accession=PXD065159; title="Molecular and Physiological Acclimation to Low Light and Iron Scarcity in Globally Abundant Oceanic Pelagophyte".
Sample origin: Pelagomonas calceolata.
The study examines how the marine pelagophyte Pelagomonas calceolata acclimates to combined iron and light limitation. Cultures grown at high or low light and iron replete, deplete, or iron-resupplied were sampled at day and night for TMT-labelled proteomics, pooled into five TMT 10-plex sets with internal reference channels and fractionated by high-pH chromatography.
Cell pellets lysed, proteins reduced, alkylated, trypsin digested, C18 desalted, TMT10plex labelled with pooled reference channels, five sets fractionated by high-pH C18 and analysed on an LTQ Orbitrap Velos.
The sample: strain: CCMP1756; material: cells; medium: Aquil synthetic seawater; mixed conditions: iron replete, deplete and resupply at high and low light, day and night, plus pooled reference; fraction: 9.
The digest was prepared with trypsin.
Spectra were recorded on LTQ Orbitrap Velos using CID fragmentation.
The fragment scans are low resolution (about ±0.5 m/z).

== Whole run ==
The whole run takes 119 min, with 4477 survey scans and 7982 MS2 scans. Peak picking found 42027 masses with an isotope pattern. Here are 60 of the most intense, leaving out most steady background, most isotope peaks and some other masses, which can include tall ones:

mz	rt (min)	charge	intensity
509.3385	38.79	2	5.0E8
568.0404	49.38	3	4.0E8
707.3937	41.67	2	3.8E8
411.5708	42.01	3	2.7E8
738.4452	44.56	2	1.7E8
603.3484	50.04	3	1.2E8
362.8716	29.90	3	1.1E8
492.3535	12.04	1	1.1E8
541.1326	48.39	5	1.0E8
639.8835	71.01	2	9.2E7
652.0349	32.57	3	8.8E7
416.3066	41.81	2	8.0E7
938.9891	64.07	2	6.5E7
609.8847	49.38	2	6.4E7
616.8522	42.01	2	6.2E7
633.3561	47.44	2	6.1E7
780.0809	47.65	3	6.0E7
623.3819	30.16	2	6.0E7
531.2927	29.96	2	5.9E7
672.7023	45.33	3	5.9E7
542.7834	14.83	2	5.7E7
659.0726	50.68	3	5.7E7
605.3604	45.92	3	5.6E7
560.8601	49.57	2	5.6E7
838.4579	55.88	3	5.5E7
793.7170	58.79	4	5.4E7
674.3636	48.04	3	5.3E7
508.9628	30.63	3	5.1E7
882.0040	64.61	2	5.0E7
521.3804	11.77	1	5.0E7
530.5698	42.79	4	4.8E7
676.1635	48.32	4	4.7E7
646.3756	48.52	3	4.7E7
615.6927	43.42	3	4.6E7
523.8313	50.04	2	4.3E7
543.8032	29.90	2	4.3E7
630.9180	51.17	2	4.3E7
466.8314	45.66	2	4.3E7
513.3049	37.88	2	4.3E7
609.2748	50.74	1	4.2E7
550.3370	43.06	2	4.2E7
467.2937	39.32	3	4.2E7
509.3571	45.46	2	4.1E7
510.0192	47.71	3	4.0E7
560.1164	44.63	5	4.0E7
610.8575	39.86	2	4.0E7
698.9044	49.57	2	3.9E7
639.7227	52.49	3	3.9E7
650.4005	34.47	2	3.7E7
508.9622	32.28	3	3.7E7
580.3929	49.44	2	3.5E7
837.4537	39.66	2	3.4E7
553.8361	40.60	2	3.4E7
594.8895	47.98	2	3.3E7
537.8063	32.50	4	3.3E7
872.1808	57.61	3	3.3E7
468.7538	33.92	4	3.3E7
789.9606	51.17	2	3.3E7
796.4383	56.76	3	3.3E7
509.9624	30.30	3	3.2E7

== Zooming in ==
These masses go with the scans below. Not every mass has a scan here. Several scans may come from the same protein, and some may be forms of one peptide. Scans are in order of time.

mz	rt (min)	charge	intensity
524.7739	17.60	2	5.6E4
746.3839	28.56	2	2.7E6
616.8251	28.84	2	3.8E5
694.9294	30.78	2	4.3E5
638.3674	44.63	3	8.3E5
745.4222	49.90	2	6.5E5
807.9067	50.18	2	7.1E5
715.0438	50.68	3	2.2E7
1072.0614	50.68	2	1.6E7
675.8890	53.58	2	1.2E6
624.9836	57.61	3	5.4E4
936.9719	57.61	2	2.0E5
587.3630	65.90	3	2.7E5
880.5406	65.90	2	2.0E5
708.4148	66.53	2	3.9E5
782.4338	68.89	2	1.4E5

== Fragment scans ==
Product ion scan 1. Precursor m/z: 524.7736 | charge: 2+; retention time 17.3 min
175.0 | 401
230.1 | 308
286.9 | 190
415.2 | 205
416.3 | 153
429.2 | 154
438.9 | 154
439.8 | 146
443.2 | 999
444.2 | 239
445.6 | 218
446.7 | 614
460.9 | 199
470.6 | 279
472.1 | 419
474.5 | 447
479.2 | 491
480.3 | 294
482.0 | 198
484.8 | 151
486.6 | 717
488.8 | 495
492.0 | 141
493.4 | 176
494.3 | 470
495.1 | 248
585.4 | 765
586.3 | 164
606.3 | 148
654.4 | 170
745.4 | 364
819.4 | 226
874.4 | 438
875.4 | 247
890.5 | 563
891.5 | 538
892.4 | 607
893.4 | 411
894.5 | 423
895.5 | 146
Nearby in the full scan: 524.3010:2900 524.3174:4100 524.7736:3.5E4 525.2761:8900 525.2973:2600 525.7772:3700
Sequence: [+229.1629]-GGVAAC[+57.0215]ER (0.98)
Peak labels:
175.0 | 401 (y1)
230.1 | 308 (unknown)
286.9 | 190 (unknown)
415.2 | 205 (a3)
416.3 | 153 (unknown)
429.2 | 154 (unknown)
438.9 | 154 (unknown)
439.8 | 146 (unknown)
443.2 | 999 (b3)
444.2 | 239 (b3 M+1)
445.6 | 218 (unknown)
446.7 | 614 (unknown)
460.9 | 199 (unknown)
470.6 | 279 (unknown)
472.1 | 419 (unknown)
474.5 | 447 (unknown)
479.2 | 491 (unknown)
480.3 | 294 (unknown)
482.0 | 198 (unknown)
484.8 | 151 (unknown)
486.6 | 717 (unknown)
488.8 | 495 (unknown)
492.0 | 141 (unknown)
493.4 | 176 (unknown)
494.3 | 470 (unknown)
495.1 | 248 (unknown)
585.4 | 765 (b5)
586.3 | 164 (b5 M+1)
606.3 | 148 (y5)
654.4 | 170 (unknown)
745.4 | 364 (b6)
819.4 | 226 (unknown)
874.4 | 438 (b7)
875.4 | 247 (b7 M+1)
890.5 | 563 (unknown)
891.5 | 538 (unknown)
892.4 | 607 (unknown)
893.4 | 411 (unknown)
894.5 | 423 (unknown)
895.5 | 146 (unknown)

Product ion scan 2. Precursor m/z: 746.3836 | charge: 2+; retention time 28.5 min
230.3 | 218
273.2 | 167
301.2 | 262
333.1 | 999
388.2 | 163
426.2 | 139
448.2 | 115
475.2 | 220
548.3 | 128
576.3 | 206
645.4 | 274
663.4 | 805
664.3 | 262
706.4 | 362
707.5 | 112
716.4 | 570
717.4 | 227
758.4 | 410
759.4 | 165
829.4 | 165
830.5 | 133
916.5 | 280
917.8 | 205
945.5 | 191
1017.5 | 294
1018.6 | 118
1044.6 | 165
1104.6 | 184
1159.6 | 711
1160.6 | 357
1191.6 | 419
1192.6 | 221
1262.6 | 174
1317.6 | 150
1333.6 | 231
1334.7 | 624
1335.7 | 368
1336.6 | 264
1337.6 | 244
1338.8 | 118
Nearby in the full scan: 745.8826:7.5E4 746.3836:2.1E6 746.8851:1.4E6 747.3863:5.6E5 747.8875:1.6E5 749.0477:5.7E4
Sequence: [+229.1629]-ASSTSAPNVDSAR (0.99)
Peak labels:
230.3 | 218 (unknown)
273.2 | 167 (a1)
301.2 | 262 (b1)
333.1 | 999 (y3)
388.2 | 163 (b2)
426.2 | 139 (unknown)
448.2 | 115 (y4)
475.2 | 220 (b3)
548.3 | 128 (a4)
576.3 | 206 (b4)
645.4 | 274 (b5-H2O)
663.4 | 805 (b5)
664.3 | 262 (b5 M+1)
706.4 | 362 (unknown)
707.5 | 112 (unknown)
716.4 | 570 (b6-H2O)
717.4 | 227 (b6-H2O M+1)
758.4 | 410 (y7)
759.4 | 165 (y7 M+1)
829.4 | 165 (y8)
830.5 | 133 (unknown)
916.5 | 280 (y9)
917.8 | 205 (unknown)
945.5 | 191 (b8)
1017.5 | 294 (y10)
1018.6 | 118 (y10 M+1)
1044.6 | 165 (b9)
1104.6 | 184 (y11)
1159.6 | 711 (b10)
1160.6 | 357 (b10 M+1)
1191.6 | 419 (y12)
1192.6 | 221 (y12 M+1)
1262.6 | 174 (unknown)
1317.6 | 150 (b12)
1333.6 | 231 (unknown)
1334.7 | 624 (unknown)
1335.7 | 368 (unknown)
1336.6 | 264 (unknown)
1337.6 | 244 (unknown)
1338.8 | 118 (unknown)

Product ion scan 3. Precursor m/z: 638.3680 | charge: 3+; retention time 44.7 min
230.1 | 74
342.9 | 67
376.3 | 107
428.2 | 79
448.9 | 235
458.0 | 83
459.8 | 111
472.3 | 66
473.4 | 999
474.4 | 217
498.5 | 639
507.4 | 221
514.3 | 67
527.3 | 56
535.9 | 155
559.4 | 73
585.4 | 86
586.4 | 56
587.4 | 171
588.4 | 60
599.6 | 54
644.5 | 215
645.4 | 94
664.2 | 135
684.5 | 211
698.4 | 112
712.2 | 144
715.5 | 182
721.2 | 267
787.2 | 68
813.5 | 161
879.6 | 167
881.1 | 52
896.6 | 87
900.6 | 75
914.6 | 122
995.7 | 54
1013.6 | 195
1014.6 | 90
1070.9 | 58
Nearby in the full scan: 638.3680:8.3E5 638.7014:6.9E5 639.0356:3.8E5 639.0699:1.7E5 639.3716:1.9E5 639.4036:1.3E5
Sequence: [+229.1629]-VGQAVETVGQAGNPK[+229.1629] (0.99)
Peak labels:
230.1 | 74 (unknown)
342.9 | 67 (b5++)
376.3 | 107 (y1)
428.2 | 79 (unknown)
448.9 | 235 (b7-H2O++)
458.0 | 83 (b7++)
459.8 | 111 (unknown)
472.3 | 66 (unknown)
473.4 | 999 (y2)
474.4 | 217 (y2 M+1)
498.5 | 639 (b8-H2O++)
507.4 | 221 (b8++)
514.3 | 67 (b3)
527.3 | 56 (unknown)
535.9 | 155 (b9++)
559.4 | 73 (unknown)
585.4 | 86 (b4)
586.4 | 56 (unknown)
587.4 | 171 (y3)
588.4 | 60 (y3 M+1)
599.6 | 54 (unknown)
644.5 | 215 (y4)
645.4 | 94 (y4 M+1)
664.2 | 135 (b12++)
684.5 | 211 (b5)
698.4 | 112 (y5-NH3)
712.2 | 144 (unknown)
715.5 | 182 (y5)
721.2 | 267 (b13++)
787.2 | 68 (unknown)
813.5 | 161 (b6)
879.6 | 167 (unknown)
881.1 | 52 (unknown)
896.6 | 87 (b7-H2O)
900.6 | 75 (y7)
914.6 | 122 (b7)
995.7 | 54 (b8-H2O)
1013.6 | 195 (b8)
1014.6 | 90 (b8 M+1)
1070.9 | 58 (unknown)

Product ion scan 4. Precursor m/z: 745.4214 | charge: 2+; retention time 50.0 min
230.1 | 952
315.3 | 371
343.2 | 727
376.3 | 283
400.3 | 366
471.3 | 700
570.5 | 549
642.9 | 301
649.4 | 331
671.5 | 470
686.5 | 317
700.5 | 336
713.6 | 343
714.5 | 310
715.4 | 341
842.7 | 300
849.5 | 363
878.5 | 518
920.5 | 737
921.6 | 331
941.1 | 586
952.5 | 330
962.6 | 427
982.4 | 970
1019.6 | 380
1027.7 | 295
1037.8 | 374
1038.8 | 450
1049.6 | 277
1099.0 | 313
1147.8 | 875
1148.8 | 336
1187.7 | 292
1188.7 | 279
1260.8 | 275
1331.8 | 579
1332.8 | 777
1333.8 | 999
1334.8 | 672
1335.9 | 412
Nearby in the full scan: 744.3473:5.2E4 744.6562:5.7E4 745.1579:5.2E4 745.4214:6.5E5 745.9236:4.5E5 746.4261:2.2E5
Sequence: [+229.1629]-LGAVTVATNMAGR (0.99)
Peak labels:
230.1 | 952 (unknown)
315.3 | 371 (a1)
343.2 | 727 (b1)
376.3 | 283 (unknown)
400.3 | 366 (b2)
471.3 | 700 (b3)
570.5 | 549 (b4)
642.9 | 301 (unknown)
649.4 | 331 (y6)
671.5 | 470 (b5)
686.5 | 317 (unknown)
700.5 | 336 (unknown)
713.6 | 343 (unknown)
714.5 | 310 (unknown)
715.4 | 341 (unknown)
842.7 | 300 (unknown)
849.5 | 363 (unknown)
878.5 | 518 (unknown)
920.5 | 737 (y9)
921.6 | 331 (y9 M+1)
941.1 | 586 (unknown)
952.5 | 330 (unknown)
962.6 | 427 (unknown)
982.4 | 970 (unknown)
1019.6 | 380 (y10)
1027.7 | 295 (unknown)
1037.8 | 374 (unknown)
1038.8 | 450 (unknown)
1049.6 | 277 (unknown)
1099.0 | 313 (unknown)
1147.8 | 875 (y12)
1148.8 | 336 (y12 M+1)
1187.7 | 292 (b10)
1188.7 | 279 (unknown)
1260.8 | 275 (unknown)
1331.8 | 579 (unknown)
1332.8 | 777 (unknown)
1333.8 | 999 (unknown)
1334.8 | 672 (unknown)
1335.9 | 412 (unknown)

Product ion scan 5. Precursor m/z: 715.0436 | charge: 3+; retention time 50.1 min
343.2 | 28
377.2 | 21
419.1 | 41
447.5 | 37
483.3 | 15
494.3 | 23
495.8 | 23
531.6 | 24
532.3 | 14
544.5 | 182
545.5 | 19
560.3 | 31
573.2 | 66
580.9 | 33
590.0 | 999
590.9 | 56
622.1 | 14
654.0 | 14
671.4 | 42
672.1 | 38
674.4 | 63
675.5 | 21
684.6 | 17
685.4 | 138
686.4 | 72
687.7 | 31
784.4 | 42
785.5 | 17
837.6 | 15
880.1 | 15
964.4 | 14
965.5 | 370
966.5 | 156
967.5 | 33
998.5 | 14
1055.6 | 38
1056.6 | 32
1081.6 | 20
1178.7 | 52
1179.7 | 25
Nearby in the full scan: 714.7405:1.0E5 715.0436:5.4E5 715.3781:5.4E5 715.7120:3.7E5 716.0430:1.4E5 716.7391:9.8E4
Sequence: [+229.1629]-C[+57.0215]GINYQPPTVVPGGDLAR (0.99)
Peak labels:
343.2 | 28 (y7++)
377.2 | 21 (unknown)
419.1 | 41 (unknown)
447.5 | 37 (unknown)
483.3 | 15 (unknown)
494.3 | 23 (unknown)
495.8 | 23 (unknown)
531.6 | 24 (unknown)
532.3 | 14 (unknown)
544.5 | 182 (unknown)
545.5 | 19 (unknown)
560.3 | 31 (b3)
573.2 | 66 (unknown)
580.9 | 33 (unknown)
590.0 | 999 (y12++)
590.9 | 56 (unknown)
622.1 | 14 (unknown)
654.0 | 14 (unknown)
671.4 | 42 (b10-H2O++)
672.1 | 38 (unknown)
674.4 | 63 (b4)
675.5 | 21 (b4 M+1)
684.6 | 17 (unknown)
685.4 | 138 (y7)
686.4 | 72 (y7 M+1)
687.7 | 31 (unknown)
784.4 | 42 (y8)
785.5 | 17 (y8 M+1)
837.6 | 15 (unknown)
880.1 | 15 (unknown)
964.4 | 14 (unknown)
965.5 | 370 (b6)
966.5 | 156 (b6 M+1)
967.5 | 33 (unknown)
998.5 | 14 (unknown)
1055.6 | 38 (unknown)
1056.6 | 32 (unknown)
1081.6 | 20 (y11)
1178.7 | 52 (y12)
1179.7 | 25 (y12 M+1)

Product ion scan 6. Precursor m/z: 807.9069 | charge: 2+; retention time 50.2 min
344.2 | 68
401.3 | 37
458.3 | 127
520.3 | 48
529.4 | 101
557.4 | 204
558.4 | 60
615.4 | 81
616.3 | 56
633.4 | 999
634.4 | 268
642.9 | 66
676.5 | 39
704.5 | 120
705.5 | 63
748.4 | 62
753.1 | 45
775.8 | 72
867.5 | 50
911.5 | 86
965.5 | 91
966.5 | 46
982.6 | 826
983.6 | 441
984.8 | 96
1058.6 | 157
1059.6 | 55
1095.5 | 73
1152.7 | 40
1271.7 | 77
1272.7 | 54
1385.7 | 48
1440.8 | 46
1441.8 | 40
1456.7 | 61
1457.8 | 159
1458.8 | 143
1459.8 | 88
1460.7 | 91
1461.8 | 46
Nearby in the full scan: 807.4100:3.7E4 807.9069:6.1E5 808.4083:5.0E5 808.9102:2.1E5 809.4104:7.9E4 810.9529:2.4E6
Sequence: [+229.1629]-NGGVFYDLGSGSGR (0.99)
Peak labels:
344.2 | 68 (b1)
401.3 | 37 (b2)
458.3 | 127 (b3)
520.3 | 48 (y6)
529.4 | 101 (a4)
557.4 | 204 (b4)
558.4 | 60 (b4 M+1)
615.4 | 81 (y7-H2O)
616.3 | 56 (unknown)
633.4 | 999 (y7)
634.4 | 268 (y7 M+1)
642.9 | 66 (unknown)
676.5 | 39 (a5)
704.5 | 120 (b5)
705.5 | 63 (b5 M+1)
748.4 | 62 (y8)
753.1 | 45 (unknown)
775.8 | 72 (unknown)
867.5 | 50 (b6)
911.5 | 86 (y9)
965.5 | 91 (b7-NH3)
966.5 | 46 (b7-NH3 M+1)
982.6 | 826 (b7)
983.6 | 441 (b7 M+1)
984.8 | 96 (unknown)
1058.6 | 157 (y10)
1059.6 | 55 (y10 M+1)
1095.5 | 73 (b8)
1152.7 | 40 (b9)
1271.7 | 77 (y13)
1272.7 | 54 (y13 M+1)
1385.7 | 48 (unknown)
1440.8 | 46 (b13)
1441.8 | 40 (b13 M+1)
1456.7 | 61 (unknown)
1457.8 | 159 (unknown)
1458.8 | 143 (unknown)
1459.8 | 88 (unknown)
1460.7 | 91 (unknown)
1461.8 | 46 (unknown)

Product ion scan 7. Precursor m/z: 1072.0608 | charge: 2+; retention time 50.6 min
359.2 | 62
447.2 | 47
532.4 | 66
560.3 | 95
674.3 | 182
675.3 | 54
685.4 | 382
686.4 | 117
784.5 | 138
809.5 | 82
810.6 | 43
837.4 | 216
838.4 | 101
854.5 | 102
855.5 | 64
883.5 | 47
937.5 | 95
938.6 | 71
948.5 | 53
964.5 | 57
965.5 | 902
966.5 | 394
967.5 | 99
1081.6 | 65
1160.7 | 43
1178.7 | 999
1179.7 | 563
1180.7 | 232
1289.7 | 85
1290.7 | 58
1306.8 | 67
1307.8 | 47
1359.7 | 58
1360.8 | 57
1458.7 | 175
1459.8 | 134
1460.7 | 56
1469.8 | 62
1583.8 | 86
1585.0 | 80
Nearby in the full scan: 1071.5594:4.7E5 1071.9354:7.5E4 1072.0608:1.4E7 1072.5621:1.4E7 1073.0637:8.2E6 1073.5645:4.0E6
Same neutral mass as scan 5, at another charge. Recurring here: that scan's b3, b4, b6, y7, y8, y11 and y12.
Sequence: [+229.1629]-C[+57.0215]GINYQPPTVVPGGDLAR (0.99)
Peak labels:
359.2 | 62 (y3)
447.2 | 47 (b2)
532.4 | 66 (unknown)
560.3 | 95 (b3)
674.3 | 182 (b4)
675.3 | 54 (b4 M+1)
685.4 | 382 (y7)
686.4 | 117 (y7 M+1)
784.5 | 138 (y8)
809.5 | 82 (a5)
810.6 | 43 (unknown)
837.4 | 216 (b5)
838.4 | 101 (b5 M+1)
854.5 | 102 (unknown)
855.5 | 64 (unknown)
883.5 | 47 (y9)
937.5 | 95 (a6)
938.6 | 71 (unknown)
948.5 | 53 (b6-NH3)
964.5 | 57 (unknown)
965.5 | 902 (b6)
966.5 | 394 (b6 M+1)
967.5 | 99 (unknown)
1081.6 | 65 (y11)
1160.7 | 43 (y12-H2O)
1178.7 | 999 (y12)
1179.7 | 563 (y12 M+1)
1180.7 | 232 (unknown)
1289.7 | 85 (y13-NH3)
1290.7 | 58 (y13-NH3 M+1)
1306.8 | 67 (y13)
1307.8 | 47 (y13 M+1)
1359.7 | 58 (b10)
1360.8 | 57 (b10 M+1)
1458.7 | 175 (b11)
1459.8 | 134 (b11 M+1)
1460.7 | 56 (unknown)
1469.8 | 62 (y14)
1583.8 | 86 (y15)
1585.0 | 80 (y15 M+1)

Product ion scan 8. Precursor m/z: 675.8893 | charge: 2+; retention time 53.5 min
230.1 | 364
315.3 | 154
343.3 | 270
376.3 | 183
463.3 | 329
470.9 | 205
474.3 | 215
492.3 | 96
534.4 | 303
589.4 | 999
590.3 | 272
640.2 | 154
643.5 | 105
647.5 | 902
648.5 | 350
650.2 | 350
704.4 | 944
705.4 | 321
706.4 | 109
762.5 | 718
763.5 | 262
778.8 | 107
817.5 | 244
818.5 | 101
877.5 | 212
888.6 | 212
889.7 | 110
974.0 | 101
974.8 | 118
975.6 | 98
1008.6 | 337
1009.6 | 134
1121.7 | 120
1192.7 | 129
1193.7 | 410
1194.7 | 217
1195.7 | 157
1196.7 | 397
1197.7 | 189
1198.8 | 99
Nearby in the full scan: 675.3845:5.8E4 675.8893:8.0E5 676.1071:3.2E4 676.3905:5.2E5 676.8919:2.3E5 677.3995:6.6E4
Sequence: [+229.1629]-LMDDLASK[+229.1629] (0.99)
Peak labels:
230.1 | 364 (unknown)
315.3 | 154 (a1)
343.3 | 270 (b1)
376.3 | 183 (y1)
463.3 | 329 (y2)
470.9 | 205 (unknown)
474.3 | 215 (b2)
492.3 | 96 (unknown)
534.4 | 303 (y3)
589.4 | 999 (b3)
590.3 | 272 (b3 M+1)
640.2 | 154 (unknown)
643.5 | 105 (unknown)
647.5 | 902 (y4)
648.5 | 350 (y4 M+1)
650.2 | 350 (unknown)
704.4 | 944 (b4)
705.4 | 321 (b4 M+1)
706.4 | 109 (unknown)
762.5 | 718 (y5)
763.5 | 262 (y5 M+1)
778.8 | 107 (unknown)
817.5 | 244 (b5)
818.5 | 101 (b5 M+1)
877.5 | 212 (y6)
888.6 | 212 (b6)
889.7 | 110 (b6 M+1)
974.0 | 101 (unknown)
974.8 | 118 (unknown)
975.6 | 98 (unknown)
1008.6 | 337 (y7)
1009.6 | 134 (y7 M+1)
1121.7 | 120 (unknown)
1192.7 | 129 (unknown)
1193.7 | 410 (unknown)
1194.7 | 217 (unknown)
1195.7 | 157 (unknown)
1196.7 | 397 (unknown)
1197.7 | 189 (unknown)
1198.8 | 99 (unknown)

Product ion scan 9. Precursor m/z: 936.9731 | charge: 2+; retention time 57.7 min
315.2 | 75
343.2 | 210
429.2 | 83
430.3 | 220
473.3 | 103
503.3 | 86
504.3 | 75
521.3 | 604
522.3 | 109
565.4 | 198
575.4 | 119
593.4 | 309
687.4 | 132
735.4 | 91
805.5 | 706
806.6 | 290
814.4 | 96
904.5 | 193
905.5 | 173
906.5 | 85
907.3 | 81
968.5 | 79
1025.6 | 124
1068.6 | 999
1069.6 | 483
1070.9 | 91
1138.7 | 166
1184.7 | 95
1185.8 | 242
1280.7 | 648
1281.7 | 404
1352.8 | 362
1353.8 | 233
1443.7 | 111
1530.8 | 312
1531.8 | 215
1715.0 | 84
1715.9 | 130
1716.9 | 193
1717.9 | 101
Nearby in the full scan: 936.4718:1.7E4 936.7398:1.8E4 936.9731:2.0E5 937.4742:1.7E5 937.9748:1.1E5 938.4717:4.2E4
Sequence: [+229.1629]-ISYPDYGIVDQMSR (0.99)
Peak labels:
315.2 | 75 (a1)
343.2 | 210 (b1)
429.2 | 83 (unknown)
430.3 | 220 (b2)
473.3 | 103 (unknown)
503.3 | 86 (y4-H2O)
504.3 | 75 (unknown)
521.3 | 604 (y4)
522.3 | 109 (y4 M+1)
565.4 | 198 (a3)
575.4 | 119 (b3-H2O)
593.4 | 309 (b3)
687.4 | 132 (unknown)
735.4 | 91 (y6)
805.5 | 706 (b5)
806.6 | 290 (b5 M+1)
814.4 | 96 (unknown)
904.5 | 193 (unknown)
905.5 | 173 (y8)
906.5 | 85 (y8 M+1)
907.3 | 81 (unknown)
968.5 | 79 (b6)
1025.6 | 124 (b7)
1068.6 | 999 (y9)
1069.6 | 483 (y9 M+1)
1070.9 | 91 (unknown)
1138.7 | 166 (b8)
1184.7 | 95 (unknown)
1185.8 | 242 (unknown)
1280.7 | 648 (y11)
1281.7 | 404 (y11 M+1)
1352.8 | 362 (b10)
1353.8 | 233 (b10 M+1)
1443.7 | 111 (y12)
1530.8 | 312 (y13)
1531.8 | 215 (y13 M+1)
1715.0 | 84 (unknown)
1715.9 | 130 (unknown)
1716.9 | 193 (unknown)
1717.9 | 101 (unknown)

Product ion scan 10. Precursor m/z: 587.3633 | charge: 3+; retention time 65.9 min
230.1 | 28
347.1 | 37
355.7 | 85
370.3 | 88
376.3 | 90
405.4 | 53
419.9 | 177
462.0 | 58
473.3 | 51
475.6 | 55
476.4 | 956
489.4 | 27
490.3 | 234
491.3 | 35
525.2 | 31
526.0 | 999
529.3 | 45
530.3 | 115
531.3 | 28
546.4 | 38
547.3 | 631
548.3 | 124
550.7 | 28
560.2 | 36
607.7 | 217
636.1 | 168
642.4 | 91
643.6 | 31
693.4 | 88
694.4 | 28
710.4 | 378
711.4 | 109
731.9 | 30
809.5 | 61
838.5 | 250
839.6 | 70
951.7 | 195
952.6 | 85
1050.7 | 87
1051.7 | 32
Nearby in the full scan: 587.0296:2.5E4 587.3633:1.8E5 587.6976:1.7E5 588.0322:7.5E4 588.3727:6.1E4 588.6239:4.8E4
Sequence: [+229.1629]-LADIPVLVYGNK[+229.1629] (0.99)
Peak labels:
230.1 | 28 (unknown)
347.1 | 37 (unknown)
355.7 | 85 (y4++)
370.3 | 88 (b5++)
376.3 | 90 (y1)
405.4 | 53 (y5++)
419.9 | 177 (b6++)
462.0 | 58 (y6++)
473.3 | 51 (y2-NH3)
475.6 | 55 (unknown)
476.4 | 956 (b7++)
489.4 | 27 (unknown)
490.3 | 234 (y2)
491.3 | 35 (y2 M+1)
525.2 | 31 (unknown)
526.0 | 999 (b8++)
529.3 | 45 (unknown)
530.3 | 115 (y3-NH3)
531.3 | 28 (y3-NH3 M+1)
546.4 | 38 (unknown)
547.3 | 631 (y3)
548.3 | 124 (y3 M+1)
550.7 | 28 (unknown)
560.2 | 36 (unknown)
607.7 | 217 (unknown)
636.1 | 168 (b10++)
642.4 | 91 (b4)
643.6 | 31 (unknown)
693.4 | 88 (y4-NH3 or b11++)
694.4 | 28 (unknown)
710.4 | 378 (y4)
711.4 | 109 (y4 M+1)
731.9 | 30 (unknown)
809.5 | 61 (y5)
838.5 | 250 (b6)
839.6 | 70 (b6 M+1)
951.7 | 195 (b7)
952.6 | 85 (b7 M+1)
1050.7 | 87 (b8)
1051.7 | 32 (b8 M+1)

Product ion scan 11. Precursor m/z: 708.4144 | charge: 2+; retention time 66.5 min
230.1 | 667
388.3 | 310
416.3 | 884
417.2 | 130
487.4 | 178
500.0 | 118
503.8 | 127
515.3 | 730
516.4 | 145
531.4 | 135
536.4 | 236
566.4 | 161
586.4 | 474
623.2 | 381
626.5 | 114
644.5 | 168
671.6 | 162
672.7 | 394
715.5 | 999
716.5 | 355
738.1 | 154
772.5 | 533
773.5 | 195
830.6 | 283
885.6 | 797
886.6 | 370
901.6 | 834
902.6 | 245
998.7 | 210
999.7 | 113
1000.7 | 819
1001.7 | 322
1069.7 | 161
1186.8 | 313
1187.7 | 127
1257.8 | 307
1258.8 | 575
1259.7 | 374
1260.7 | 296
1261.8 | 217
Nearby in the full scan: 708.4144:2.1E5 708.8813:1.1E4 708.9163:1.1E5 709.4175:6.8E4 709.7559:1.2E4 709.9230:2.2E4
Sequence: [+229.1629]-WVADAIIATAR (0.99)
Peak labels:
230.1 | 667 (unknown)
388.3 | 310 (a1)
416.3 | 884 (b1)
417.2 | 130 (b1 M+1)
487.4 | 178 (a2)
500.0 | 118 (unknown)
503.8 | 127 (unknown)
515.3 | 730 (b2)
516.4 | 145 (b2 M+1)
531.4 | 135 (y5)
536.4 | 236 (unknown)
566.4 | 161 (unknown)
586.4 | 474 (b3)
623.2 | 381 (unknown)
626.5 | 114 (y6-H2O)
644.5 | 168 (y6)
671.6 | 162 (unknown)
672.7 | 394 (unknown)
715.5 | 999 (y7)
716.5 | 355 (y7 M+1)
738.1 | 154 (unknown)
772.5 | 533 (b5)
773.5 | 195 (b5 M+1)
830.6 | 283 (y8)
885.6 | 797 (b6)
886.6 | 370 (b6 M+1)
901.6 | 834 (y9)
902.6 | 245 (y9 M+1)
998.7 | 210 (b7)
999.7 | 113 (b7 M+1)
1000.7 | 819 (y10)
1001.7 | 322 (y10 M+1)
1069.7 | 161 (b8)
1186.8 | 313 (unknown)
1187.7 | 127 (unknown)
1257.8 | 307 (unknown)
1258.8 | 575 (unknown)
1259.7 | 374 (unknown)
1260.7 | 296 (unknown)
1261.8 | 217 (unknown)

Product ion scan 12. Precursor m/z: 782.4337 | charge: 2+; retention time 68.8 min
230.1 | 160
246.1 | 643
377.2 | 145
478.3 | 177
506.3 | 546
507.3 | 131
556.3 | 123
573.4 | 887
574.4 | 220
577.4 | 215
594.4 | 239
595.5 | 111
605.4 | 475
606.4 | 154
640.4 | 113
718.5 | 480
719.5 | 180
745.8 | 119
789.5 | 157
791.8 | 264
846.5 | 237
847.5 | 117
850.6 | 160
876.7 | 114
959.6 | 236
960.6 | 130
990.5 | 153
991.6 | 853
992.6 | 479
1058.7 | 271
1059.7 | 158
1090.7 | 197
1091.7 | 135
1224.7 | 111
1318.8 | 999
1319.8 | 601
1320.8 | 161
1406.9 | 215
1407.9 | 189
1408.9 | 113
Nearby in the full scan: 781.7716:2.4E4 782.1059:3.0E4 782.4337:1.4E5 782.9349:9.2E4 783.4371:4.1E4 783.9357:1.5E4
Sequence: [+229.1629]-FEVLASDVLDAR (0.99)
Peak labels:
230.1 | 160 (unknown)
246.1 | 643 (y2)
377.2 | 145 (b1)
478.3 | 177 (a2)
506.3 | 546 (b2)
507.3 | 131 (b2 M+1)
556.3 | 123 (y5-NH3)
573.4 | 887 (y5)
574.4 | 220 (y5 M+1)
577.4 | 215 (a3)
594.4 | 239 (y11++)
595.5 | 111 (unknown)
605.4 | 475 (b3)
606.4 | 154 (b3 M+1)
640.4 | 113 (unknown)
718.5 | 480 (b4)
719.5 | 180 (b4 M+1)
745.8 | 119 (unknown)
789.5 | 157 (b5)
791.8 | 264 (unknown)
846.5 | 237 (y8)
847.5 | 117 (y8 M+1)
850.6 | 160 (unknown)
876.7 | 114 (b6)
959.6 | 236 (y9)
960.6 | 130 (y9 M+1)
990.5 | 153 (unknown)
991.6 | 853 (b7)
992.6 | 479 (b7 M+1)
1058.7 | 271 (y10)
1059.7 | 158 (y10 M+1)
1090.7 | 197 (b8)
1091.7 | 135 (b8 M+1)
1224.7 | 111 (unknown)
1318.8 | 999 (b10)
1319.8 | 601 (b10 M+1)
1320.8 | 161 (unknown)
1406.9 | 215 (unknown)
1407.9 | 189 (unknown)
1408.9 | 113 (unknown)

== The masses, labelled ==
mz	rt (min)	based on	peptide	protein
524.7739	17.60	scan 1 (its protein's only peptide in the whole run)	[+229.1629]-GGVAAC[+57.0215]ER	Peroxisomal membrane protein MPV17 (A0A8J2WV94) (rests on one peptide)
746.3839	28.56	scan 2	[+229.1629]-ASSTSAPNVDSAR	26S proteasome non-ATPase regulatory subunit 2 homolog (A0A8J2SXA7)
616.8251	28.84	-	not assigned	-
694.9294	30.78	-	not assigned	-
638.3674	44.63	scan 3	[+229.1629]-VGQAVETVGQAGNPK[+229.1629]	26S proteasome non-ATPase regulatory subunit 2 homolog (A0A8J2SXA7)
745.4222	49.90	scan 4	[+229.1629]-LGAVTVATNMAGR	Protein translocase subunit SecA (A0A8J2SLL5)
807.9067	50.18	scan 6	[+229.1629]-NGGVFYDLGSGSGR	Histone-lysine N-methyltransferase, H3 lysine-79 specific (A0A7S4ED92)
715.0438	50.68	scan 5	[+229.1629]-C[+57.0215]GINYQPPTVVPGGDLAR	Tubulin alpha chain (A0A8J2WWD7)
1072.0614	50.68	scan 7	[+229.1629]-C[+57.0215]GINYQPPTVVPGGDLAR	Tubulin alpha chain (A0A8J2WWD7)
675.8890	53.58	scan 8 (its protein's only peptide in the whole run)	[+229.1629]-LMDDLASK[+229.1629]	RxLR effector protein (A0A8J2X271) (rests on one peptide)
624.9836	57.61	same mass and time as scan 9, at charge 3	[+229.1629]-ISYPDYGIVDQMSR	26S proteasome non-ATPase regulatory subunit 2 homolog (A0A8J2SXA7)
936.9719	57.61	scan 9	[+229.1629]-ISYPDYGIVDQMSR	26S proteasome non-ATPase regulatory subunit 2 homolog (A0A8J2SXA7)
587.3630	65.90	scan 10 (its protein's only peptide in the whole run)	[+229.1629]-LADIPVLVYGNK[+229.1629]	ADP-ribosylation factor-like protein 3 (A0A7S3ZVL2) (rests on one peptide)
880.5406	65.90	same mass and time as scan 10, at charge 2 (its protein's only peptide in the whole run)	[+229.1629]-LADIPVLVYGNK[+229.1629]	ADP-ribosylation factor-like protein 3 (A0A7S3ZVL2) (rests on one peptide)
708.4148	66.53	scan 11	[+229.1629]-WVADAIIATAR	Protein translocase subunit SecA (A0A8J2SLL5)
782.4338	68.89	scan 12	[+229.1629]-FEVLASDVLDAR	Histone-lysine N-methyltransferase, H3 lysine-79 specific (A0A7S4ED92)

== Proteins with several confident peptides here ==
- Scans 2, 3 and 9: 3 peptides of 26S proteasome non-ATPase regulatory subunit 2 homolog (PECAL_6P09470, A0A8J2SXA7). These scans cover residues 370-382, 711-724 and 857-871 of its 925 residues.
- Scans 4 and 11: 2 peptides of Protein translocase subunit SecA (PECAL_4P19770, A0A8J2SLL5). These scans cover residues 533-545 and 792-802 of its 947 residues.
- Scans 6 and 12: 2 peptides of Histone-lysine N-methyltransferase, H3 lysine-79 specific (PCAL00307_LOCUS20471, A0A7S4ED92). These scans cover residues 133-146 and 180-191 of its 348 residues.